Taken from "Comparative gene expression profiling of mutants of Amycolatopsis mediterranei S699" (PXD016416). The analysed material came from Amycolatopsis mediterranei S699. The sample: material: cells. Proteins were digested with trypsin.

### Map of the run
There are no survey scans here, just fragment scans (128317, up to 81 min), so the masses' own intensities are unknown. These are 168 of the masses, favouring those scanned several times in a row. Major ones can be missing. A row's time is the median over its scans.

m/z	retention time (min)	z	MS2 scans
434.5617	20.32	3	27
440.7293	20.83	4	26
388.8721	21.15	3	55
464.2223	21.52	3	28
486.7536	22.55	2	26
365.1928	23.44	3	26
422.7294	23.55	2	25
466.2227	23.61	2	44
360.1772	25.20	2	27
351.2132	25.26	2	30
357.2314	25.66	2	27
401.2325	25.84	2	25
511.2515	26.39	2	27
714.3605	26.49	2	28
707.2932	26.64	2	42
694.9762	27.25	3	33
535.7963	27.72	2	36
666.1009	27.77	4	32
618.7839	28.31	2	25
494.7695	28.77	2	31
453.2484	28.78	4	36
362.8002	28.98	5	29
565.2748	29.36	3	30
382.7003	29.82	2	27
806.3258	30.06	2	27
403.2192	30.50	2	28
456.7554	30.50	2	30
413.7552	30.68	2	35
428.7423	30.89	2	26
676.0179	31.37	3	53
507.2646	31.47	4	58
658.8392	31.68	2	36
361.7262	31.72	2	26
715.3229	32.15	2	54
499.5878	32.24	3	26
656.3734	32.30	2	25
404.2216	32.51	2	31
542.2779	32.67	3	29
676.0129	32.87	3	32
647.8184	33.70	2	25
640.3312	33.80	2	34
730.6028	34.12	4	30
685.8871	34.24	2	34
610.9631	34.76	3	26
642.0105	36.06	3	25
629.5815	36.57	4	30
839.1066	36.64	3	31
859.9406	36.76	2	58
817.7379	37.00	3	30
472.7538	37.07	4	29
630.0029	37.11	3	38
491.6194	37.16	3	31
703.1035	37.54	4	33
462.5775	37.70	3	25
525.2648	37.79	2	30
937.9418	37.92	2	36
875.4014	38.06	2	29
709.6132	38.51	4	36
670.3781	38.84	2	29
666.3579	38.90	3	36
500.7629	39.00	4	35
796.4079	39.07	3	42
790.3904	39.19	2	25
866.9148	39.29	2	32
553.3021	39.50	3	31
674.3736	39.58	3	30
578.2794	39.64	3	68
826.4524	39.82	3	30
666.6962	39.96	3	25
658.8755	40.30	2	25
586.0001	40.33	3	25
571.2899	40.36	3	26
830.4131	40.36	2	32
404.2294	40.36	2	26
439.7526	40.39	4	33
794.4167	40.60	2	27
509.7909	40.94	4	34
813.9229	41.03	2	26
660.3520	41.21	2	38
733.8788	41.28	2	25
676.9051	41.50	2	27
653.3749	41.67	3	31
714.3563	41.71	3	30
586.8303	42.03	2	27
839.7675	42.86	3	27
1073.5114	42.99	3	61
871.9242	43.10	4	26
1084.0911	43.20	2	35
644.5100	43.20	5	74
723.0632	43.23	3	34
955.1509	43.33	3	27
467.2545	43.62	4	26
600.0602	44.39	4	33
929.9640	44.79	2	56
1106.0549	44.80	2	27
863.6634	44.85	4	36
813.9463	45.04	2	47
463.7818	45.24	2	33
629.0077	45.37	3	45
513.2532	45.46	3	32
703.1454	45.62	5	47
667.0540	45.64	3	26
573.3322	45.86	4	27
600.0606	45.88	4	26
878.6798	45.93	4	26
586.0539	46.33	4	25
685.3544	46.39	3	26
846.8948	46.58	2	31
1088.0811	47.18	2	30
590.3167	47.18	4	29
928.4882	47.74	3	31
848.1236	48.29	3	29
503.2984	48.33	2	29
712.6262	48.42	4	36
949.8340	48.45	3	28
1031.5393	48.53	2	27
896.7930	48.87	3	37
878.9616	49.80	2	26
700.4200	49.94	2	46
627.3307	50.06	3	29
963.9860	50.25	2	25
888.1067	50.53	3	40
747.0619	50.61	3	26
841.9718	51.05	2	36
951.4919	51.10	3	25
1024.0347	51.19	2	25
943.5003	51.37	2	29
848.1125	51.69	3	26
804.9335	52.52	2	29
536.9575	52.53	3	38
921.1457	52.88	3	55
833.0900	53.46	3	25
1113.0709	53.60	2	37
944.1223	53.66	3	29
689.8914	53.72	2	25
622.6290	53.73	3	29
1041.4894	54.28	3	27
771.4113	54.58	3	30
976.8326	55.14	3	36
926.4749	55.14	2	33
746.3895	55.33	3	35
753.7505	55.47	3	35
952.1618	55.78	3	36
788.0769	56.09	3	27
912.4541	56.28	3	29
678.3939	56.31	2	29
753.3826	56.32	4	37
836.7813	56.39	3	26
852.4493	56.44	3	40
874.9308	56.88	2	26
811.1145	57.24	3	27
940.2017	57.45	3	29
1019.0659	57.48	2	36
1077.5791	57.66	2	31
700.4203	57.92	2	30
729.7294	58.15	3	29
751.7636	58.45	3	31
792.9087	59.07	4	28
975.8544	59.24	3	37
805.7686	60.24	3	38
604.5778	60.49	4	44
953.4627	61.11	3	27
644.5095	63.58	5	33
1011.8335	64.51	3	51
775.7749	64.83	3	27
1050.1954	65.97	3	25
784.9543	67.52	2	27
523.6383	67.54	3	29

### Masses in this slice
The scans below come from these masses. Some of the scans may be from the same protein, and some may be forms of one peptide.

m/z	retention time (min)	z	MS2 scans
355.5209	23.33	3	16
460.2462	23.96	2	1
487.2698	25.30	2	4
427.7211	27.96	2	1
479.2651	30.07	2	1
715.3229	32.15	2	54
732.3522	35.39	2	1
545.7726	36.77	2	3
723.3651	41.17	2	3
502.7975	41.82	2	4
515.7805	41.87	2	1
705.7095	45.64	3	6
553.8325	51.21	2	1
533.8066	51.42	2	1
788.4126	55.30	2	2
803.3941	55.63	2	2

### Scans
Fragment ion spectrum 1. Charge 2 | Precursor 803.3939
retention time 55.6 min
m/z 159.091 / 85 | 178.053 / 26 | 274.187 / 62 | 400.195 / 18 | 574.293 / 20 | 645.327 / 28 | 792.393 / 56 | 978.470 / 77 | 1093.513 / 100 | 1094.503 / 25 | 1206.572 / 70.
Fragment matches: 274.187 [y2], 574.293 [y5], 645.327 [y6], 792.393 [y7], 978.470 [y8], 1093.513 [y9], 1206.572 [y10], 400.195 [b4], 159.091 [imm(W)]
Suggested sequence: AAAWLDWFAANDVR [99%]

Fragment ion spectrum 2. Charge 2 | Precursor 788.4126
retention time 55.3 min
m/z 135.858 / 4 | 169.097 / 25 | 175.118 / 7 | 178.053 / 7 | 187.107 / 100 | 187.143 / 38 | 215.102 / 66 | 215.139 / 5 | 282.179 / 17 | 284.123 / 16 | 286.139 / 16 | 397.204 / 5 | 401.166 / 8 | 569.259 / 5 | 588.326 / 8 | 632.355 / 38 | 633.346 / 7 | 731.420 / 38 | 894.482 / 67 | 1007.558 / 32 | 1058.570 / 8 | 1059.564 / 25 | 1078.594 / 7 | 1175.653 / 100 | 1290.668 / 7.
Fragment matches: 175.118 [y1], 632.355 [y5], 731.420 [y6], 894.482 [y7], 1007.558 [y8], 1078.594 [y9], 1175.653 [y10], 588.326 [y10 2+], 1290.668 [y11], 215.102 [b2], 286.139 [b3], 401.166 [b4], 569.259 [b6], 187.107 [a2], 169.097 [internal PA], 282.179 [internal PAL], 284.123 [internal ADP], 397.204 [internal DPAL]
Suggested sequence: DVADPALYVGTWLR [99%]

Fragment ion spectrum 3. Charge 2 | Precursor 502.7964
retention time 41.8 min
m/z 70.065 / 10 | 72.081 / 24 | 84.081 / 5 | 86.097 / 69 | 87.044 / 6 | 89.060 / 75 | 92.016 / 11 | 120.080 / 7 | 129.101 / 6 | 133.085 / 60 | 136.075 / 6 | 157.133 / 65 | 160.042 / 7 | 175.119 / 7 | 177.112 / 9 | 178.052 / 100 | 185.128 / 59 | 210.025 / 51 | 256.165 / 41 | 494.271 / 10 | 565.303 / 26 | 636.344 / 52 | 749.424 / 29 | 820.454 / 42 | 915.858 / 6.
Fragment matches: 175.119 [y1], 494.271 [y4], 565.303 [y5], 636.344 [y6], 749.424 [y7], 185.128 [b2], 256.165 [b3], 157.133 [a2], 86.097 [imm(L/I)], 120.080 [imm(F)]
Suggested sequence: ALALAAATFR [99%]

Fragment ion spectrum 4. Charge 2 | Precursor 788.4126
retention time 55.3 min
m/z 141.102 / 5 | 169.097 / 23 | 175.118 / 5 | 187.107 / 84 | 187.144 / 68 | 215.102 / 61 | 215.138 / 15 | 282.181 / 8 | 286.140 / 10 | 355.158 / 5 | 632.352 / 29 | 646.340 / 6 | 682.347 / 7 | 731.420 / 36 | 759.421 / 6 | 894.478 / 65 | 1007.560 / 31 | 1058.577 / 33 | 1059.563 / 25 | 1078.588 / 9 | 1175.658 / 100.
Same precursor as scan 2 and at about the same time. Recurring here: scan 2's b3, y1, y5, y6, y7, y8, y9 and y10.
Fragment matches: 175.118 [y1], 632.352 [y5], 731.420 [y6], 894.478 [y7], 1007.560 [y8], 1078.588 [y9], 1175.658 [y10], 215.102 [b2], 286.140 [b3], 682.347 [b7], 187.107 [a2], 141.102 [internal PA-CO], 169.097 [internal PA], 282.181 [internal PAL], 355.158 [internal ADPA]
Suggested sequence: DVADPALYVGTWLR [99%]

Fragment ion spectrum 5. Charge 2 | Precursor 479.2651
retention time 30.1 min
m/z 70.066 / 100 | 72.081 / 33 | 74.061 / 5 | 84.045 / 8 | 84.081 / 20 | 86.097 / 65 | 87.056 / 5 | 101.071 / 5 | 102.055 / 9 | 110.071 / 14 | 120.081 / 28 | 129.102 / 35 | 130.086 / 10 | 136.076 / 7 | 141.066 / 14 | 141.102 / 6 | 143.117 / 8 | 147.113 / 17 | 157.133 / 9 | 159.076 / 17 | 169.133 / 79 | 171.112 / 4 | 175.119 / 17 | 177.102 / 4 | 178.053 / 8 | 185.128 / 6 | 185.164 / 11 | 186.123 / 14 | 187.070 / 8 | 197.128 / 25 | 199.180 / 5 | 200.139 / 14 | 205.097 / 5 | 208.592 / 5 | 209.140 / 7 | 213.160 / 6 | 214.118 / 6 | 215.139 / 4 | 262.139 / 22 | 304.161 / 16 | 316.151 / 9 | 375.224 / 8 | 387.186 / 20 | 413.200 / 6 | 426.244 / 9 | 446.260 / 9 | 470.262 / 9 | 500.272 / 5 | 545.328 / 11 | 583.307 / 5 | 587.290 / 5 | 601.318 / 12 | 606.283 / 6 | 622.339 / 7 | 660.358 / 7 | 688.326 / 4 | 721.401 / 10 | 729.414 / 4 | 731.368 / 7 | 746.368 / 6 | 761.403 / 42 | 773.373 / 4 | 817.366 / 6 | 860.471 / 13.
Fragment matches: 147.113 [y1], 262.139 [y2], 375.224 [y3], 446.260 [y4], 545.328 [y5], 660.358 [y6], 761.403 [y7], 860.471 [y8], 197.128 [b2], 413.200 [b4], 583.307 [b6], 129.102 [y1-H2O], 130.086 [y1-NH3], 169.133 [a2], 470.262 [precursor-H2O 2+], 143.117 [internal VA-CO], 157.133 [internal AI-CO], 171.112 [internal VA], 185.128 [internal AI], 316.151 [internal VTD], 387.186 [internal TDVA], 70.066 [imm(P)], 72.081 [imm(V)], 74.061 [imm(T)], 84.081 [imm(K-NH3)], 86.097 [imm(L/I)]
Suggested sequence: PVTDVAIDK [99%]

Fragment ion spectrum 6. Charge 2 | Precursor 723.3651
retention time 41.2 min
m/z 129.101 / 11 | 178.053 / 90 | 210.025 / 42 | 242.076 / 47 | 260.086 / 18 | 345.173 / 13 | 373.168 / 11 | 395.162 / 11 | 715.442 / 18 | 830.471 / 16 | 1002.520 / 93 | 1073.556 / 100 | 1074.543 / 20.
Fragment matches: 715.442 [y7], 830.471 [y8], 1002.520 [y10], 1073.556 [y11], 260.086 [b3], 373.168 [b4], 242.076 [b3-H2O], 345.173 [a4]
Suggested sequence: DSGLAGDDASALVVR [90%]

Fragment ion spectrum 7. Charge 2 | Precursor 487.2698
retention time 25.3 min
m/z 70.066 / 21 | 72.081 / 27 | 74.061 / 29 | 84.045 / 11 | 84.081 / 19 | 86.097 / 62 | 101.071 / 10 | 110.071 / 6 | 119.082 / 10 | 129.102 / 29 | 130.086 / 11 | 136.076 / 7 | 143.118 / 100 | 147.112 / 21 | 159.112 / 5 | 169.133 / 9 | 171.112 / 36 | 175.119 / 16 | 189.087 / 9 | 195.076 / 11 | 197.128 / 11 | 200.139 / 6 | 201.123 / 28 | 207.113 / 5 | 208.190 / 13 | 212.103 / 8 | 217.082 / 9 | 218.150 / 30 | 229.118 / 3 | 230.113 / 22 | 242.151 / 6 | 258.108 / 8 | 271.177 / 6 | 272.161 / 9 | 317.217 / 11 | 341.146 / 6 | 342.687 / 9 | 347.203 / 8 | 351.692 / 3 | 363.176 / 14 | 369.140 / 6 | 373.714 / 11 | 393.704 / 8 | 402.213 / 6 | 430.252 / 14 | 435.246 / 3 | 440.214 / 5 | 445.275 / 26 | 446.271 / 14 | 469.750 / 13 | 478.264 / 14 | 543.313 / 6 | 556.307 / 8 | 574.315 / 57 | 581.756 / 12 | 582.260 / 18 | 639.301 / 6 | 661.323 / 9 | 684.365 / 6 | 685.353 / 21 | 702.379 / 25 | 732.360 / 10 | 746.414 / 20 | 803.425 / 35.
Fragment matches: 147.112 [y1], 218.150 [y2], 317.217 [y3], 445.275 [y5], 574.315 [y6], 702.379 [y7], 351.692 [y7 2+], 803.425 [y8], 402.213 [y8 2+], 171.112 [b2], 272.161 [b3], 129.102 [y1-H2O], 130.086 [y1-NH3], 200.139 [y2-H2O], 201.123 [y2-NH3], 556.307 [y6-H2O], 684.365 [y7-H2O], 685.353 [y7-NH3], 342.687 [y7-H2O 2+], 393.704 [y8-NH3 2+], 639.301 [b7-H2O], 143.118 [a2], 478.264 [precursor-H2O 2+], 212.103 [internal TQ-H2O], 230.113 [internal TQ], 242.151 [internal AVA], 258.108 [internal QE], 72.081 [imm(V)], 74.061 [imm(T)], 84.045 [imm(E-H2O)], 84.081 [imm(K-NH3)], 86.097 [imm(L/I)], 101.071 [imm(Q)]
Suggested sequence: GLTQEGAVAK [99%]

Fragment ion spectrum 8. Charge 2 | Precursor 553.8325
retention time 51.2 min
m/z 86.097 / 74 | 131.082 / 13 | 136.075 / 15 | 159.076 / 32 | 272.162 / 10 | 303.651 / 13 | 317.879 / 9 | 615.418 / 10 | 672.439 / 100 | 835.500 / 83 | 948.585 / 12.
Fragment matches: 615.418 [y5], 672.439 [y6], 835.500 [y7], 948.585 [y8], 159.076 [b2], 272.162 [b3], 131.082 [a2], 86.097 [imm(L/I)], 136.075 [imm(Y)]
Suggested sequence: SALYGLLTLR [90%]

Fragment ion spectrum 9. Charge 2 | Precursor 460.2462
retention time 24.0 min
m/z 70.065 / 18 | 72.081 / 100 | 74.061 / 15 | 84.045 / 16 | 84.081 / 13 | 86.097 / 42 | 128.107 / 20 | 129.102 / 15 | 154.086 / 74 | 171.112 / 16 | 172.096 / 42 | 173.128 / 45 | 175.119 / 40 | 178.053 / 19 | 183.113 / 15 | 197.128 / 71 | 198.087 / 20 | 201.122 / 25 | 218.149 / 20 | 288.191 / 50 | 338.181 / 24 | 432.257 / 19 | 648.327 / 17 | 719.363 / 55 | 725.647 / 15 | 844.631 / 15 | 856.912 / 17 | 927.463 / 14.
Fragment matches: 175.119 [y1], 432.257 [y4], 648.327 [y6], 719.363 [y7], 201.122 [b2], 183.113 [b2-H2O], 173.128 [a2], 72.081 [imm(V)], 74.061 [imm(T)]
Suggested sequence: VTATDVSAR [85%]

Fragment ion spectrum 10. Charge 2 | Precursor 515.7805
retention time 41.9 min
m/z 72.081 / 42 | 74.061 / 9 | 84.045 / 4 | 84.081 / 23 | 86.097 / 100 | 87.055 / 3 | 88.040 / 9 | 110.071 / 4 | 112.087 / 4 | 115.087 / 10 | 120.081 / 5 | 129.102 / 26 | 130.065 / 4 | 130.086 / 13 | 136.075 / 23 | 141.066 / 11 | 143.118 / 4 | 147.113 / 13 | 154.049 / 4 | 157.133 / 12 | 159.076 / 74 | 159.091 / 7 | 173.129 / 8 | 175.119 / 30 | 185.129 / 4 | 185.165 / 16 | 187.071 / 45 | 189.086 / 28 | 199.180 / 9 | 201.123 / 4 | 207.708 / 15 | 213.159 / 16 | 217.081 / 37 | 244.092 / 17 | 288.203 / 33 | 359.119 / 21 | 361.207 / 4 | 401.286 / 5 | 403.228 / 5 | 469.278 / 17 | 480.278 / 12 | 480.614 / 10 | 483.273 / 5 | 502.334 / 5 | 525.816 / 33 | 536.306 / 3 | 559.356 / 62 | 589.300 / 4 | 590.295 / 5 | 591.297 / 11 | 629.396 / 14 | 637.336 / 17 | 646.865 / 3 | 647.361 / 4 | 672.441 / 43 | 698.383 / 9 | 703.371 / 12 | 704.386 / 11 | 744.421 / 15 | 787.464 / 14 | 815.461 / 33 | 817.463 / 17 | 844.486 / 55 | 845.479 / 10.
Fragment matches: 175.119 [y1], 288.203 [y2], 401.286 [y3], 502.334 [y4], 559.356 [y5], 672.441 [y6], 787.464 [y7], 844.486 [y8], 187.071 [b2], 244.092 [b3], 359.119 [b4], 88.040 [a1], 159.076 [a2], 74.061 [imm(T)], 86.097 [imm(L/I)], 112.087 [imm(R-NH3)]
Suggested sequence: DAGDLGTLIR [99%]
Probably mixed in: SEADLLDIR (2+), giving 217.081 [b2], 403.228 [y3], 629.396 [y5], 744.421 [y6], 815.461 [y7]

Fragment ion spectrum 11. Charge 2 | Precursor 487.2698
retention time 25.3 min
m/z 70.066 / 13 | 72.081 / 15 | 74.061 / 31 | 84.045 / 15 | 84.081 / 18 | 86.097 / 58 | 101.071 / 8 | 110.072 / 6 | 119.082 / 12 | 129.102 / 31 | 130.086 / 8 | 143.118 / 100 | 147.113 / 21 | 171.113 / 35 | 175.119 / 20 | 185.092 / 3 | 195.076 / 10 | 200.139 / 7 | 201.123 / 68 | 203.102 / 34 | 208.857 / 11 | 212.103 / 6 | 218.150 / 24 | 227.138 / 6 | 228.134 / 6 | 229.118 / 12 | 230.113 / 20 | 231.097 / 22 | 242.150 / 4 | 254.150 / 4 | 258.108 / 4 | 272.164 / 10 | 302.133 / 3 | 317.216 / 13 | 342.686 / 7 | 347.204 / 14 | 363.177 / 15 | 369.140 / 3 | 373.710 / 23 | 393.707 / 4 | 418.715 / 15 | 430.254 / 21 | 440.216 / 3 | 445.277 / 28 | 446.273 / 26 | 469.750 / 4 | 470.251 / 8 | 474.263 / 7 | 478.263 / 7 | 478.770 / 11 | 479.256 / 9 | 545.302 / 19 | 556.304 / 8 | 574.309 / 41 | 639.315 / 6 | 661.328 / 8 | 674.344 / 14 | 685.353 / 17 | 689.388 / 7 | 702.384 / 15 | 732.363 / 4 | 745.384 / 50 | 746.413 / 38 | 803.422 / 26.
Same precursor as scan 7 and at about the same time. Shared peaks include scan 7's b3, y1, y2, y3, y5, y6, y7 and y8.
Fragment matches: 147.113 [y1], 218.150 [y2], 317.216 [y3], 445.277 [y5], 574.309 [y6], 702.384 [y7], 803.422 [y8], 171.113 [b2], 272.164 [b3], 129.102 [y1-H2O], 130.086 [y1-NH3], 200.139 [y2-H2O], 201.123 [y2-NH3], 556.304 [y6-H2O], 685.353 [y7-NH3], 342.686 [y7-H2O 2+], 393.707 [y8-NH3 2+], 254.150 [b3-H2O], 639.315 [b7-H2O], 143.118 [a2], 478.263 [precursor-H2O 2+], 212.103 [internal TQ-H2O], 228.134 [internal GAV], 230.113 [internal TQ], 242.150 [internal AVA], 258.108 [internal QE], 72.081 [imm(V)], 74.061 [imm(T)], 84.045 [imm(E-H2O)], 84.081 [imm(K-NH3)], 86.097 [imm(L/I)], 101.071 [imm(Q)]
Suggested sequence: GLTQEGAVAK [99%]
Probably mixed in: TEAEAEIGR (2+), giving 175.119 [y1], 231.097 [b2], 302.133 [b3], 474.263 [y4], 545.302 [y5], 674.344 [y6], 745.384 [y7]

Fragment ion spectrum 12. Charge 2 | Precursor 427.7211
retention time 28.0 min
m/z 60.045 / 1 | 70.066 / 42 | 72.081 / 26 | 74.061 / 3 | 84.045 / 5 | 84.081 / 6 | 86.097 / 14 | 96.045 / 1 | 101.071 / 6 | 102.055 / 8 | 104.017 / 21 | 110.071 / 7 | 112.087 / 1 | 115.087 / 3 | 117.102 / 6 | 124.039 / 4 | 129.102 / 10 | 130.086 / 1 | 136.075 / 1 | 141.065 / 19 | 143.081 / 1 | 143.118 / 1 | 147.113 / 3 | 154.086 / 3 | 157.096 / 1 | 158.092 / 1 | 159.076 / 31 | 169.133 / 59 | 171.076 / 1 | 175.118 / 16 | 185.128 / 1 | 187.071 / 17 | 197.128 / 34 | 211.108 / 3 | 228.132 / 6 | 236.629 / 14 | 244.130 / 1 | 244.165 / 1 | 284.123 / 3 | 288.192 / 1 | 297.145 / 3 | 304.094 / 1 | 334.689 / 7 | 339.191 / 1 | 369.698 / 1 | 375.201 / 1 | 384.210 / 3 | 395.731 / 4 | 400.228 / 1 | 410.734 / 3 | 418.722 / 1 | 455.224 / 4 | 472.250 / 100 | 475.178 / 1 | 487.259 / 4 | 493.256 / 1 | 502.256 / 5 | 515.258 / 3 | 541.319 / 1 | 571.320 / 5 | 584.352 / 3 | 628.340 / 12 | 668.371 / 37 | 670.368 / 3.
Fragment matches: 175.118 [y1], 375.201 [y3], 472.250 [y4], 236.629 [y4 2+], 571.320 [y5], 668.371 [y6], 334.689 [y6 2+], 187.071 [b2], 284.123 [b3], 158.092 [y1-NH3], 455.224 [y4-NH3], 159.076 [a2], 169.133 [internal PV-CO], 197.128 [internal PV], 70.066 [imm(P)], 72.081 [imm(V)], 84.045 [imm(E-H2O)], 102.055 [imm(E)], 112.087 [imm(R-NH3)]
Suggested sequence: GEPVPAER [99%]

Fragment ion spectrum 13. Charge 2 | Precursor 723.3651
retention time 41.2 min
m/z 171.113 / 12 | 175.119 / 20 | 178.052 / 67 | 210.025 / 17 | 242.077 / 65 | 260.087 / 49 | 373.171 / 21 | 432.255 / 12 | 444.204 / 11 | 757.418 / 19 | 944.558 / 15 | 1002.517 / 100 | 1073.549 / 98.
The same precursor as scan 6 and at about the same time. Recurring here: that scan's b3, b4, y10 and y11.
Fragment matches: 175.119 [y1], 1002.517 [y10], 1073.549 [y11], 260.087 [b3], 373.171 [b4], 444.204 [b5], 242.077 [b3-H2O], 171.113 [internal GL]
Suggested sequence: DSGLAGDDASALVVR [90%]

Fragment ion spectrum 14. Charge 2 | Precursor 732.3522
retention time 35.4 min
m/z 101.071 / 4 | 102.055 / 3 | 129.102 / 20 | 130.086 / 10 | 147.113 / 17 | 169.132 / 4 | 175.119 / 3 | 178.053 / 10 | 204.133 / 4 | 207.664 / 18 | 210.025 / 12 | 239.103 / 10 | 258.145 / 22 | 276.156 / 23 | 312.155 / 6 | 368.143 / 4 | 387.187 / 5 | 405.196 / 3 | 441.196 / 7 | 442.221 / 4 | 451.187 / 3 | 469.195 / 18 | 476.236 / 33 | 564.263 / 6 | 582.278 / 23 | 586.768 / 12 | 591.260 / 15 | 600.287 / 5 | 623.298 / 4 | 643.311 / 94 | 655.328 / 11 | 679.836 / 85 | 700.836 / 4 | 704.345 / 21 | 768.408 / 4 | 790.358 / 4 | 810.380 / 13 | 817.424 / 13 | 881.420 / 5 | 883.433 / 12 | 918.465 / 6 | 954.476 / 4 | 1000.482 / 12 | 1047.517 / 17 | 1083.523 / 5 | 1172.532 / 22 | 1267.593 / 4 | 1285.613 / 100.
Fragment matches: no ion series assigned
Suggested sequence: unidentified

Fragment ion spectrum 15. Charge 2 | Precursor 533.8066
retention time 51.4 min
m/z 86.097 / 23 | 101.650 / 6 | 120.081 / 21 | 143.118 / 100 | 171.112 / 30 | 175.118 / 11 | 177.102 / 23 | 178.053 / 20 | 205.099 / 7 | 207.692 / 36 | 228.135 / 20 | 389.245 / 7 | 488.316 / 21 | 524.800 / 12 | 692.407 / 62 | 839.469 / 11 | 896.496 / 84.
Fragment matches: 175.118 [y1], 389.245 [y3], 488.316 [y4], 692.407 [y6], 839.469 [y7], 896.496 [y8], 171.112 [b2], 228.135 [b3], 143.118 [a2], 524.800 [precursor-H2O 2+], 86.097 [imm(L/I)], 120.081 [imm(F)]
Suggested sequence: GIGFGFVTLR [99%]

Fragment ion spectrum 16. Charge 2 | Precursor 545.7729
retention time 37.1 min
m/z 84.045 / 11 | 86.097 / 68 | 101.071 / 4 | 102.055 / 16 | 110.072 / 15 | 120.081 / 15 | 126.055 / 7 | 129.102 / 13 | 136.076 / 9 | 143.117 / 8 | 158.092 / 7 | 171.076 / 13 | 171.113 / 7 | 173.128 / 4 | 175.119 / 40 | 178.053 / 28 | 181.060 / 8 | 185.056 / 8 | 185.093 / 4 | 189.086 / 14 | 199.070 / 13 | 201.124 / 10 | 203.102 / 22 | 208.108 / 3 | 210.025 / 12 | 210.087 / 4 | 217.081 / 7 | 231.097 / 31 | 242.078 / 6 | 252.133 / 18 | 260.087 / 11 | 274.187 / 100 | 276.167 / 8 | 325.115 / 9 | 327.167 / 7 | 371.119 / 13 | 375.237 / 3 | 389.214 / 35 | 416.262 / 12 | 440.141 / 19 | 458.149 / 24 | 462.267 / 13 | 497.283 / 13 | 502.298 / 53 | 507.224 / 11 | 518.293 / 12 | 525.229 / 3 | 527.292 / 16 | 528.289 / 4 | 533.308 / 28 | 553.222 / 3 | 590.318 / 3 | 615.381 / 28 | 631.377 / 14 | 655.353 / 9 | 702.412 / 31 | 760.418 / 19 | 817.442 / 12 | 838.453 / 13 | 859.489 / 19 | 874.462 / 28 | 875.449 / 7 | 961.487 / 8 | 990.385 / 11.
Fragment matches: 175.119 [y1], 274.187 [y2], 389.214 [y3], 502.298 [y4], 615.381 [y5], 702.412 [y6], 817.442 [y7], 874.462 [y8], 961.487 [y9], 217.081 [b2], 158.092 [y1-NH3], 199.070 [b2-H2O], 371.119 [b4-H2O], 458.149 [b5-H2O], 102.055 [a1], 189.086 [a2], 173.128 [internal SL-CO], 201.124 [internal SL], 242.078 [internal SGD-H2O], 260.087 [internal SGD], 84.045 [imm(E-H2O)], 86.097 [imm(L/I)]
Suggested sequence: ESGDSLLDVR [99%]
Probably mixed in: TEVELLETR (2+), giving 231.097 [b2], 276.167 [y2], 518.293 [y4], 631.377 [y5], 760.418 [y6], 859.489 [y7]

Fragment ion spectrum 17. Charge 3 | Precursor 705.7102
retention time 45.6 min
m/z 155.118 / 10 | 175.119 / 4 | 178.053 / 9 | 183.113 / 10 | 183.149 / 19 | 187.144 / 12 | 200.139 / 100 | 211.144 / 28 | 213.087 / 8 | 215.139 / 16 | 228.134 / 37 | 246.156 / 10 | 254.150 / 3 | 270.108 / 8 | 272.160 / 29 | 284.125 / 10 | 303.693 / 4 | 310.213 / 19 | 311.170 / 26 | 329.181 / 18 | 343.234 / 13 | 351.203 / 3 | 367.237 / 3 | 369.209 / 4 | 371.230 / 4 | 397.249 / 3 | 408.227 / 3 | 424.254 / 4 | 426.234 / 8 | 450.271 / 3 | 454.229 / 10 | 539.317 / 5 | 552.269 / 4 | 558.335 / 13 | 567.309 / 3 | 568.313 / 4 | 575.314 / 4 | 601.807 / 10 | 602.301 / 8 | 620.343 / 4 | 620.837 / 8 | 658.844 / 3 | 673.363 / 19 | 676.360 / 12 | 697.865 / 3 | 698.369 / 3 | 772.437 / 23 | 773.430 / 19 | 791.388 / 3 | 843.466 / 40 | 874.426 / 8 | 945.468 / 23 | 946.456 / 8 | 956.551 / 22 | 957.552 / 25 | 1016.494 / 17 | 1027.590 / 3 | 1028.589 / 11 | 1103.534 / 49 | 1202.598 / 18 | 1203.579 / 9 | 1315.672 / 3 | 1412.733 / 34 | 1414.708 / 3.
Fragment matches: no ion series assigned
Suggested sequence: unidentified

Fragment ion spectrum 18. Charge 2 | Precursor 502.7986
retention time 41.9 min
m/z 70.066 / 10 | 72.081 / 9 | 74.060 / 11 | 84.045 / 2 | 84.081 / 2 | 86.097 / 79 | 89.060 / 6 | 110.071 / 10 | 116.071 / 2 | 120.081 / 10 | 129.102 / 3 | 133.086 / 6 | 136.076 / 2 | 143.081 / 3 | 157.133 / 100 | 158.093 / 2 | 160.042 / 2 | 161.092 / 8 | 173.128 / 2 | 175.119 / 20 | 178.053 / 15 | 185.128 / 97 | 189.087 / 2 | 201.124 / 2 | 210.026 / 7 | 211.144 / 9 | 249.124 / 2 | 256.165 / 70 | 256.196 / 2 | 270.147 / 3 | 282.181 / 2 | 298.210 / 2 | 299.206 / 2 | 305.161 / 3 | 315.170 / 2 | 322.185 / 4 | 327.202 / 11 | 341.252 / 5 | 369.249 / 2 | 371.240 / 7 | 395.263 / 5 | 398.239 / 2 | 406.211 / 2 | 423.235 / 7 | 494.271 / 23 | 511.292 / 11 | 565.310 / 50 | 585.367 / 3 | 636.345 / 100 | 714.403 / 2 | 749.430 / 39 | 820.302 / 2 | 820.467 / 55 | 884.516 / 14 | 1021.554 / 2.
Same precursor as scan 3 and at about the same time. The peaks in common include that scan's b2, b3, y1, y4, y5, y6 and y7.
Fragment matches: 175.119 [y1], 322.185 [y2], 423.235 [y3], 494.271 [y4], 565.310 [y5], 636.345 [y6], 749.430 [y7], 820.467 [y8], 185.128 [b2], 256.165 [b3], 369.249 [b4], 158.093 [y1-NH3], 305.161 [y2-NH3], 406.211 [y3-NH3], 157.133 [a2], 341.252 [a4], 143.081 [internal AA], 249.124 [internal TF], 298.210 [internal LAL], 327.202 [internal ALAA], 74.060 [imm(T)], 86.097 [imm(L/I)], 120.081 [imm(F)]
Suggested sequence: ALALAAATFR [99%]

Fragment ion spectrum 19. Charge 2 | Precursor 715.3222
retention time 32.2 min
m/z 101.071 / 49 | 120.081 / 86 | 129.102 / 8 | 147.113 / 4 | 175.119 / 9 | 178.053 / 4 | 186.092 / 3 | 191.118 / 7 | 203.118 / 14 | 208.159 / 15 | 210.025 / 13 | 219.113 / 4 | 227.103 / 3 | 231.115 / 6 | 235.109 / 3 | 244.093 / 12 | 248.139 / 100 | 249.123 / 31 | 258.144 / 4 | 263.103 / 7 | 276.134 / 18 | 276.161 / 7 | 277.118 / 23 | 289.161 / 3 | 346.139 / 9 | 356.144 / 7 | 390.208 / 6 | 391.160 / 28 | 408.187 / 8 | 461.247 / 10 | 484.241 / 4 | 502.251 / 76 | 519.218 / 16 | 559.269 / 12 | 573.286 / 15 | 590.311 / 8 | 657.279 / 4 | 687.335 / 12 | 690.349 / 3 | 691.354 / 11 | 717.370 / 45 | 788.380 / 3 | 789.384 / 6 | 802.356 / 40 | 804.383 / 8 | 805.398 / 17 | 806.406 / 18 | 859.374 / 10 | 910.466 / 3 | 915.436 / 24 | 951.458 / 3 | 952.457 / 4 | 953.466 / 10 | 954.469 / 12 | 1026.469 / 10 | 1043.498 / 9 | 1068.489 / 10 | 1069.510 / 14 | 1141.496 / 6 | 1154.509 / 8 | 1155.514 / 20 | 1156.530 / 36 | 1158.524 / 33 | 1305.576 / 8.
Fragment matches: no ion series assigned
Suggested sequence: not identified

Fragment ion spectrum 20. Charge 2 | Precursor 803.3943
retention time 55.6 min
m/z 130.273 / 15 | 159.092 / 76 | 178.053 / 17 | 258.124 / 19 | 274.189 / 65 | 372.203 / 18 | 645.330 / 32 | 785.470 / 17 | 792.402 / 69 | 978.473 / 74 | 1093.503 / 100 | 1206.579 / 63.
The same precursor as scan 1 and at about the same time. The peaks in common include scan 1's y2, y6, y7, y8, y9 and y10.
Fragment matches: 274.189 [y2], 645.330 [y6], 792.402 [y7], 978.473 [y8], 1093.503 [y9], 1206.579 [y10], 258.124 [internal AW], 159.092 [imm(W)]
Suggested sequence: AAAWLDWFAANDVR [90%]

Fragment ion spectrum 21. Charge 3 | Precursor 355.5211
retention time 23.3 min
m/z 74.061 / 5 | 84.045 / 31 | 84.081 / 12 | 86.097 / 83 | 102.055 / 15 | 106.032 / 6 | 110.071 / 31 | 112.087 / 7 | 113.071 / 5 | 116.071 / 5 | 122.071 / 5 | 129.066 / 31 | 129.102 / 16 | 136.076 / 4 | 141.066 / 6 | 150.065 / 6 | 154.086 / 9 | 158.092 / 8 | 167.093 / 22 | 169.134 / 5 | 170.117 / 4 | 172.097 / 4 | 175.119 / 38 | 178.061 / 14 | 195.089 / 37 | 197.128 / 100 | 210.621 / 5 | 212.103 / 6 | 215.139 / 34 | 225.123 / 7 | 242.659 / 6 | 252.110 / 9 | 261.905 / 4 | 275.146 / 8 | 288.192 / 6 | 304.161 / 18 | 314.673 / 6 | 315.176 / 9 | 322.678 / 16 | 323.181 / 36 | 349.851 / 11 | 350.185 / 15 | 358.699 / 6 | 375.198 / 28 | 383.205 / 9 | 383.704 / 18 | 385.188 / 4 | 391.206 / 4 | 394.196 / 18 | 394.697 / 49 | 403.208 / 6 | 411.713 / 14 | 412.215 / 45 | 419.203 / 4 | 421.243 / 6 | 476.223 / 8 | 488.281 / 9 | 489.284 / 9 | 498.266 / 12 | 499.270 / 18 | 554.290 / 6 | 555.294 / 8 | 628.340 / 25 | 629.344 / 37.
Fragment matches: no ion series assigned
Suggested sequence: not identified

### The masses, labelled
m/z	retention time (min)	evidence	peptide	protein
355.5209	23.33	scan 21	unknown	-
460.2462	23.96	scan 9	VTATDVSAR	rRNA/tRNA methylase (A0A9R0NUU4)
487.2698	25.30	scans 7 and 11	GLTQEGAVAK	GntR family transcriptional regulator (A0A9R0NTK2)
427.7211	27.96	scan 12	GEPVPAER	rRNA/tRNA methylase (A0A9R0NUU4)
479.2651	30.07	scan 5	PVTDVAIDK	GntR family transcriptional regulator (A0A9R0NTK2)
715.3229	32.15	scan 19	unknown	-
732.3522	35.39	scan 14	unknown	-
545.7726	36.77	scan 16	ESGDSLLDVR	rRNA/tRNA methylase (A0A9R0NUU4)
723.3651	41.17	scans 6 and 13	DSGLAGDDASALVVR	rRNA/tRNA methylase (A0A9R0NUU4)
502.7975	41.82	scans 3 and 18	ALALAAATFR	rRNA/tRNA methylase (A0A9R0NUU4)
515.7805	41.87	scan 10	DAGDLGTLIR	rRNA/tRNA methylase (A0A9R0NUU4)
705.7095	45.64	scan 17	unknown	-
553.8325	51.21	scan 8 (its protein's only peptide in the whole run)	SALYGLLTLR	Uncharacterized protein (A0A9R0P6T3) (rests on one peptide)
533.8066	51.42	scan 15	GIGFGFVTLR	rRNA/tRNA methylase (A0A9R0NUU4)
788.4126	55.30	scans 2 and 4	DVADPALYVGTWLR	rRNA/tRNA methylase (A0A9R0NUU4)
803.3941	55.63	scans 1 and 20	AAAWLDWFAANDVR	rRNA/tRNA methylase (A0A9R0NUU4)

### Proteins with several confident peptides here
- Scans 1, 2, 3, 4, 6, 9, 10, 12, 13, 15, 16, 18 and 20: 9 peptides of rRNA/tRNA methylase (RAM_13060, A0A9R0NUU4). These scans cover residues 41-48, 52-61, 178-196, 240-254, 300-313, 328-351 and 389-398 of its 494 residues.
- Scans 5, 7 and 11: 2 peptides of GntR family transcriptional regulator (RAM_09340, A0A9R0NTK2). These scans cover residues 2-10 and 175-184 of its 248 residues.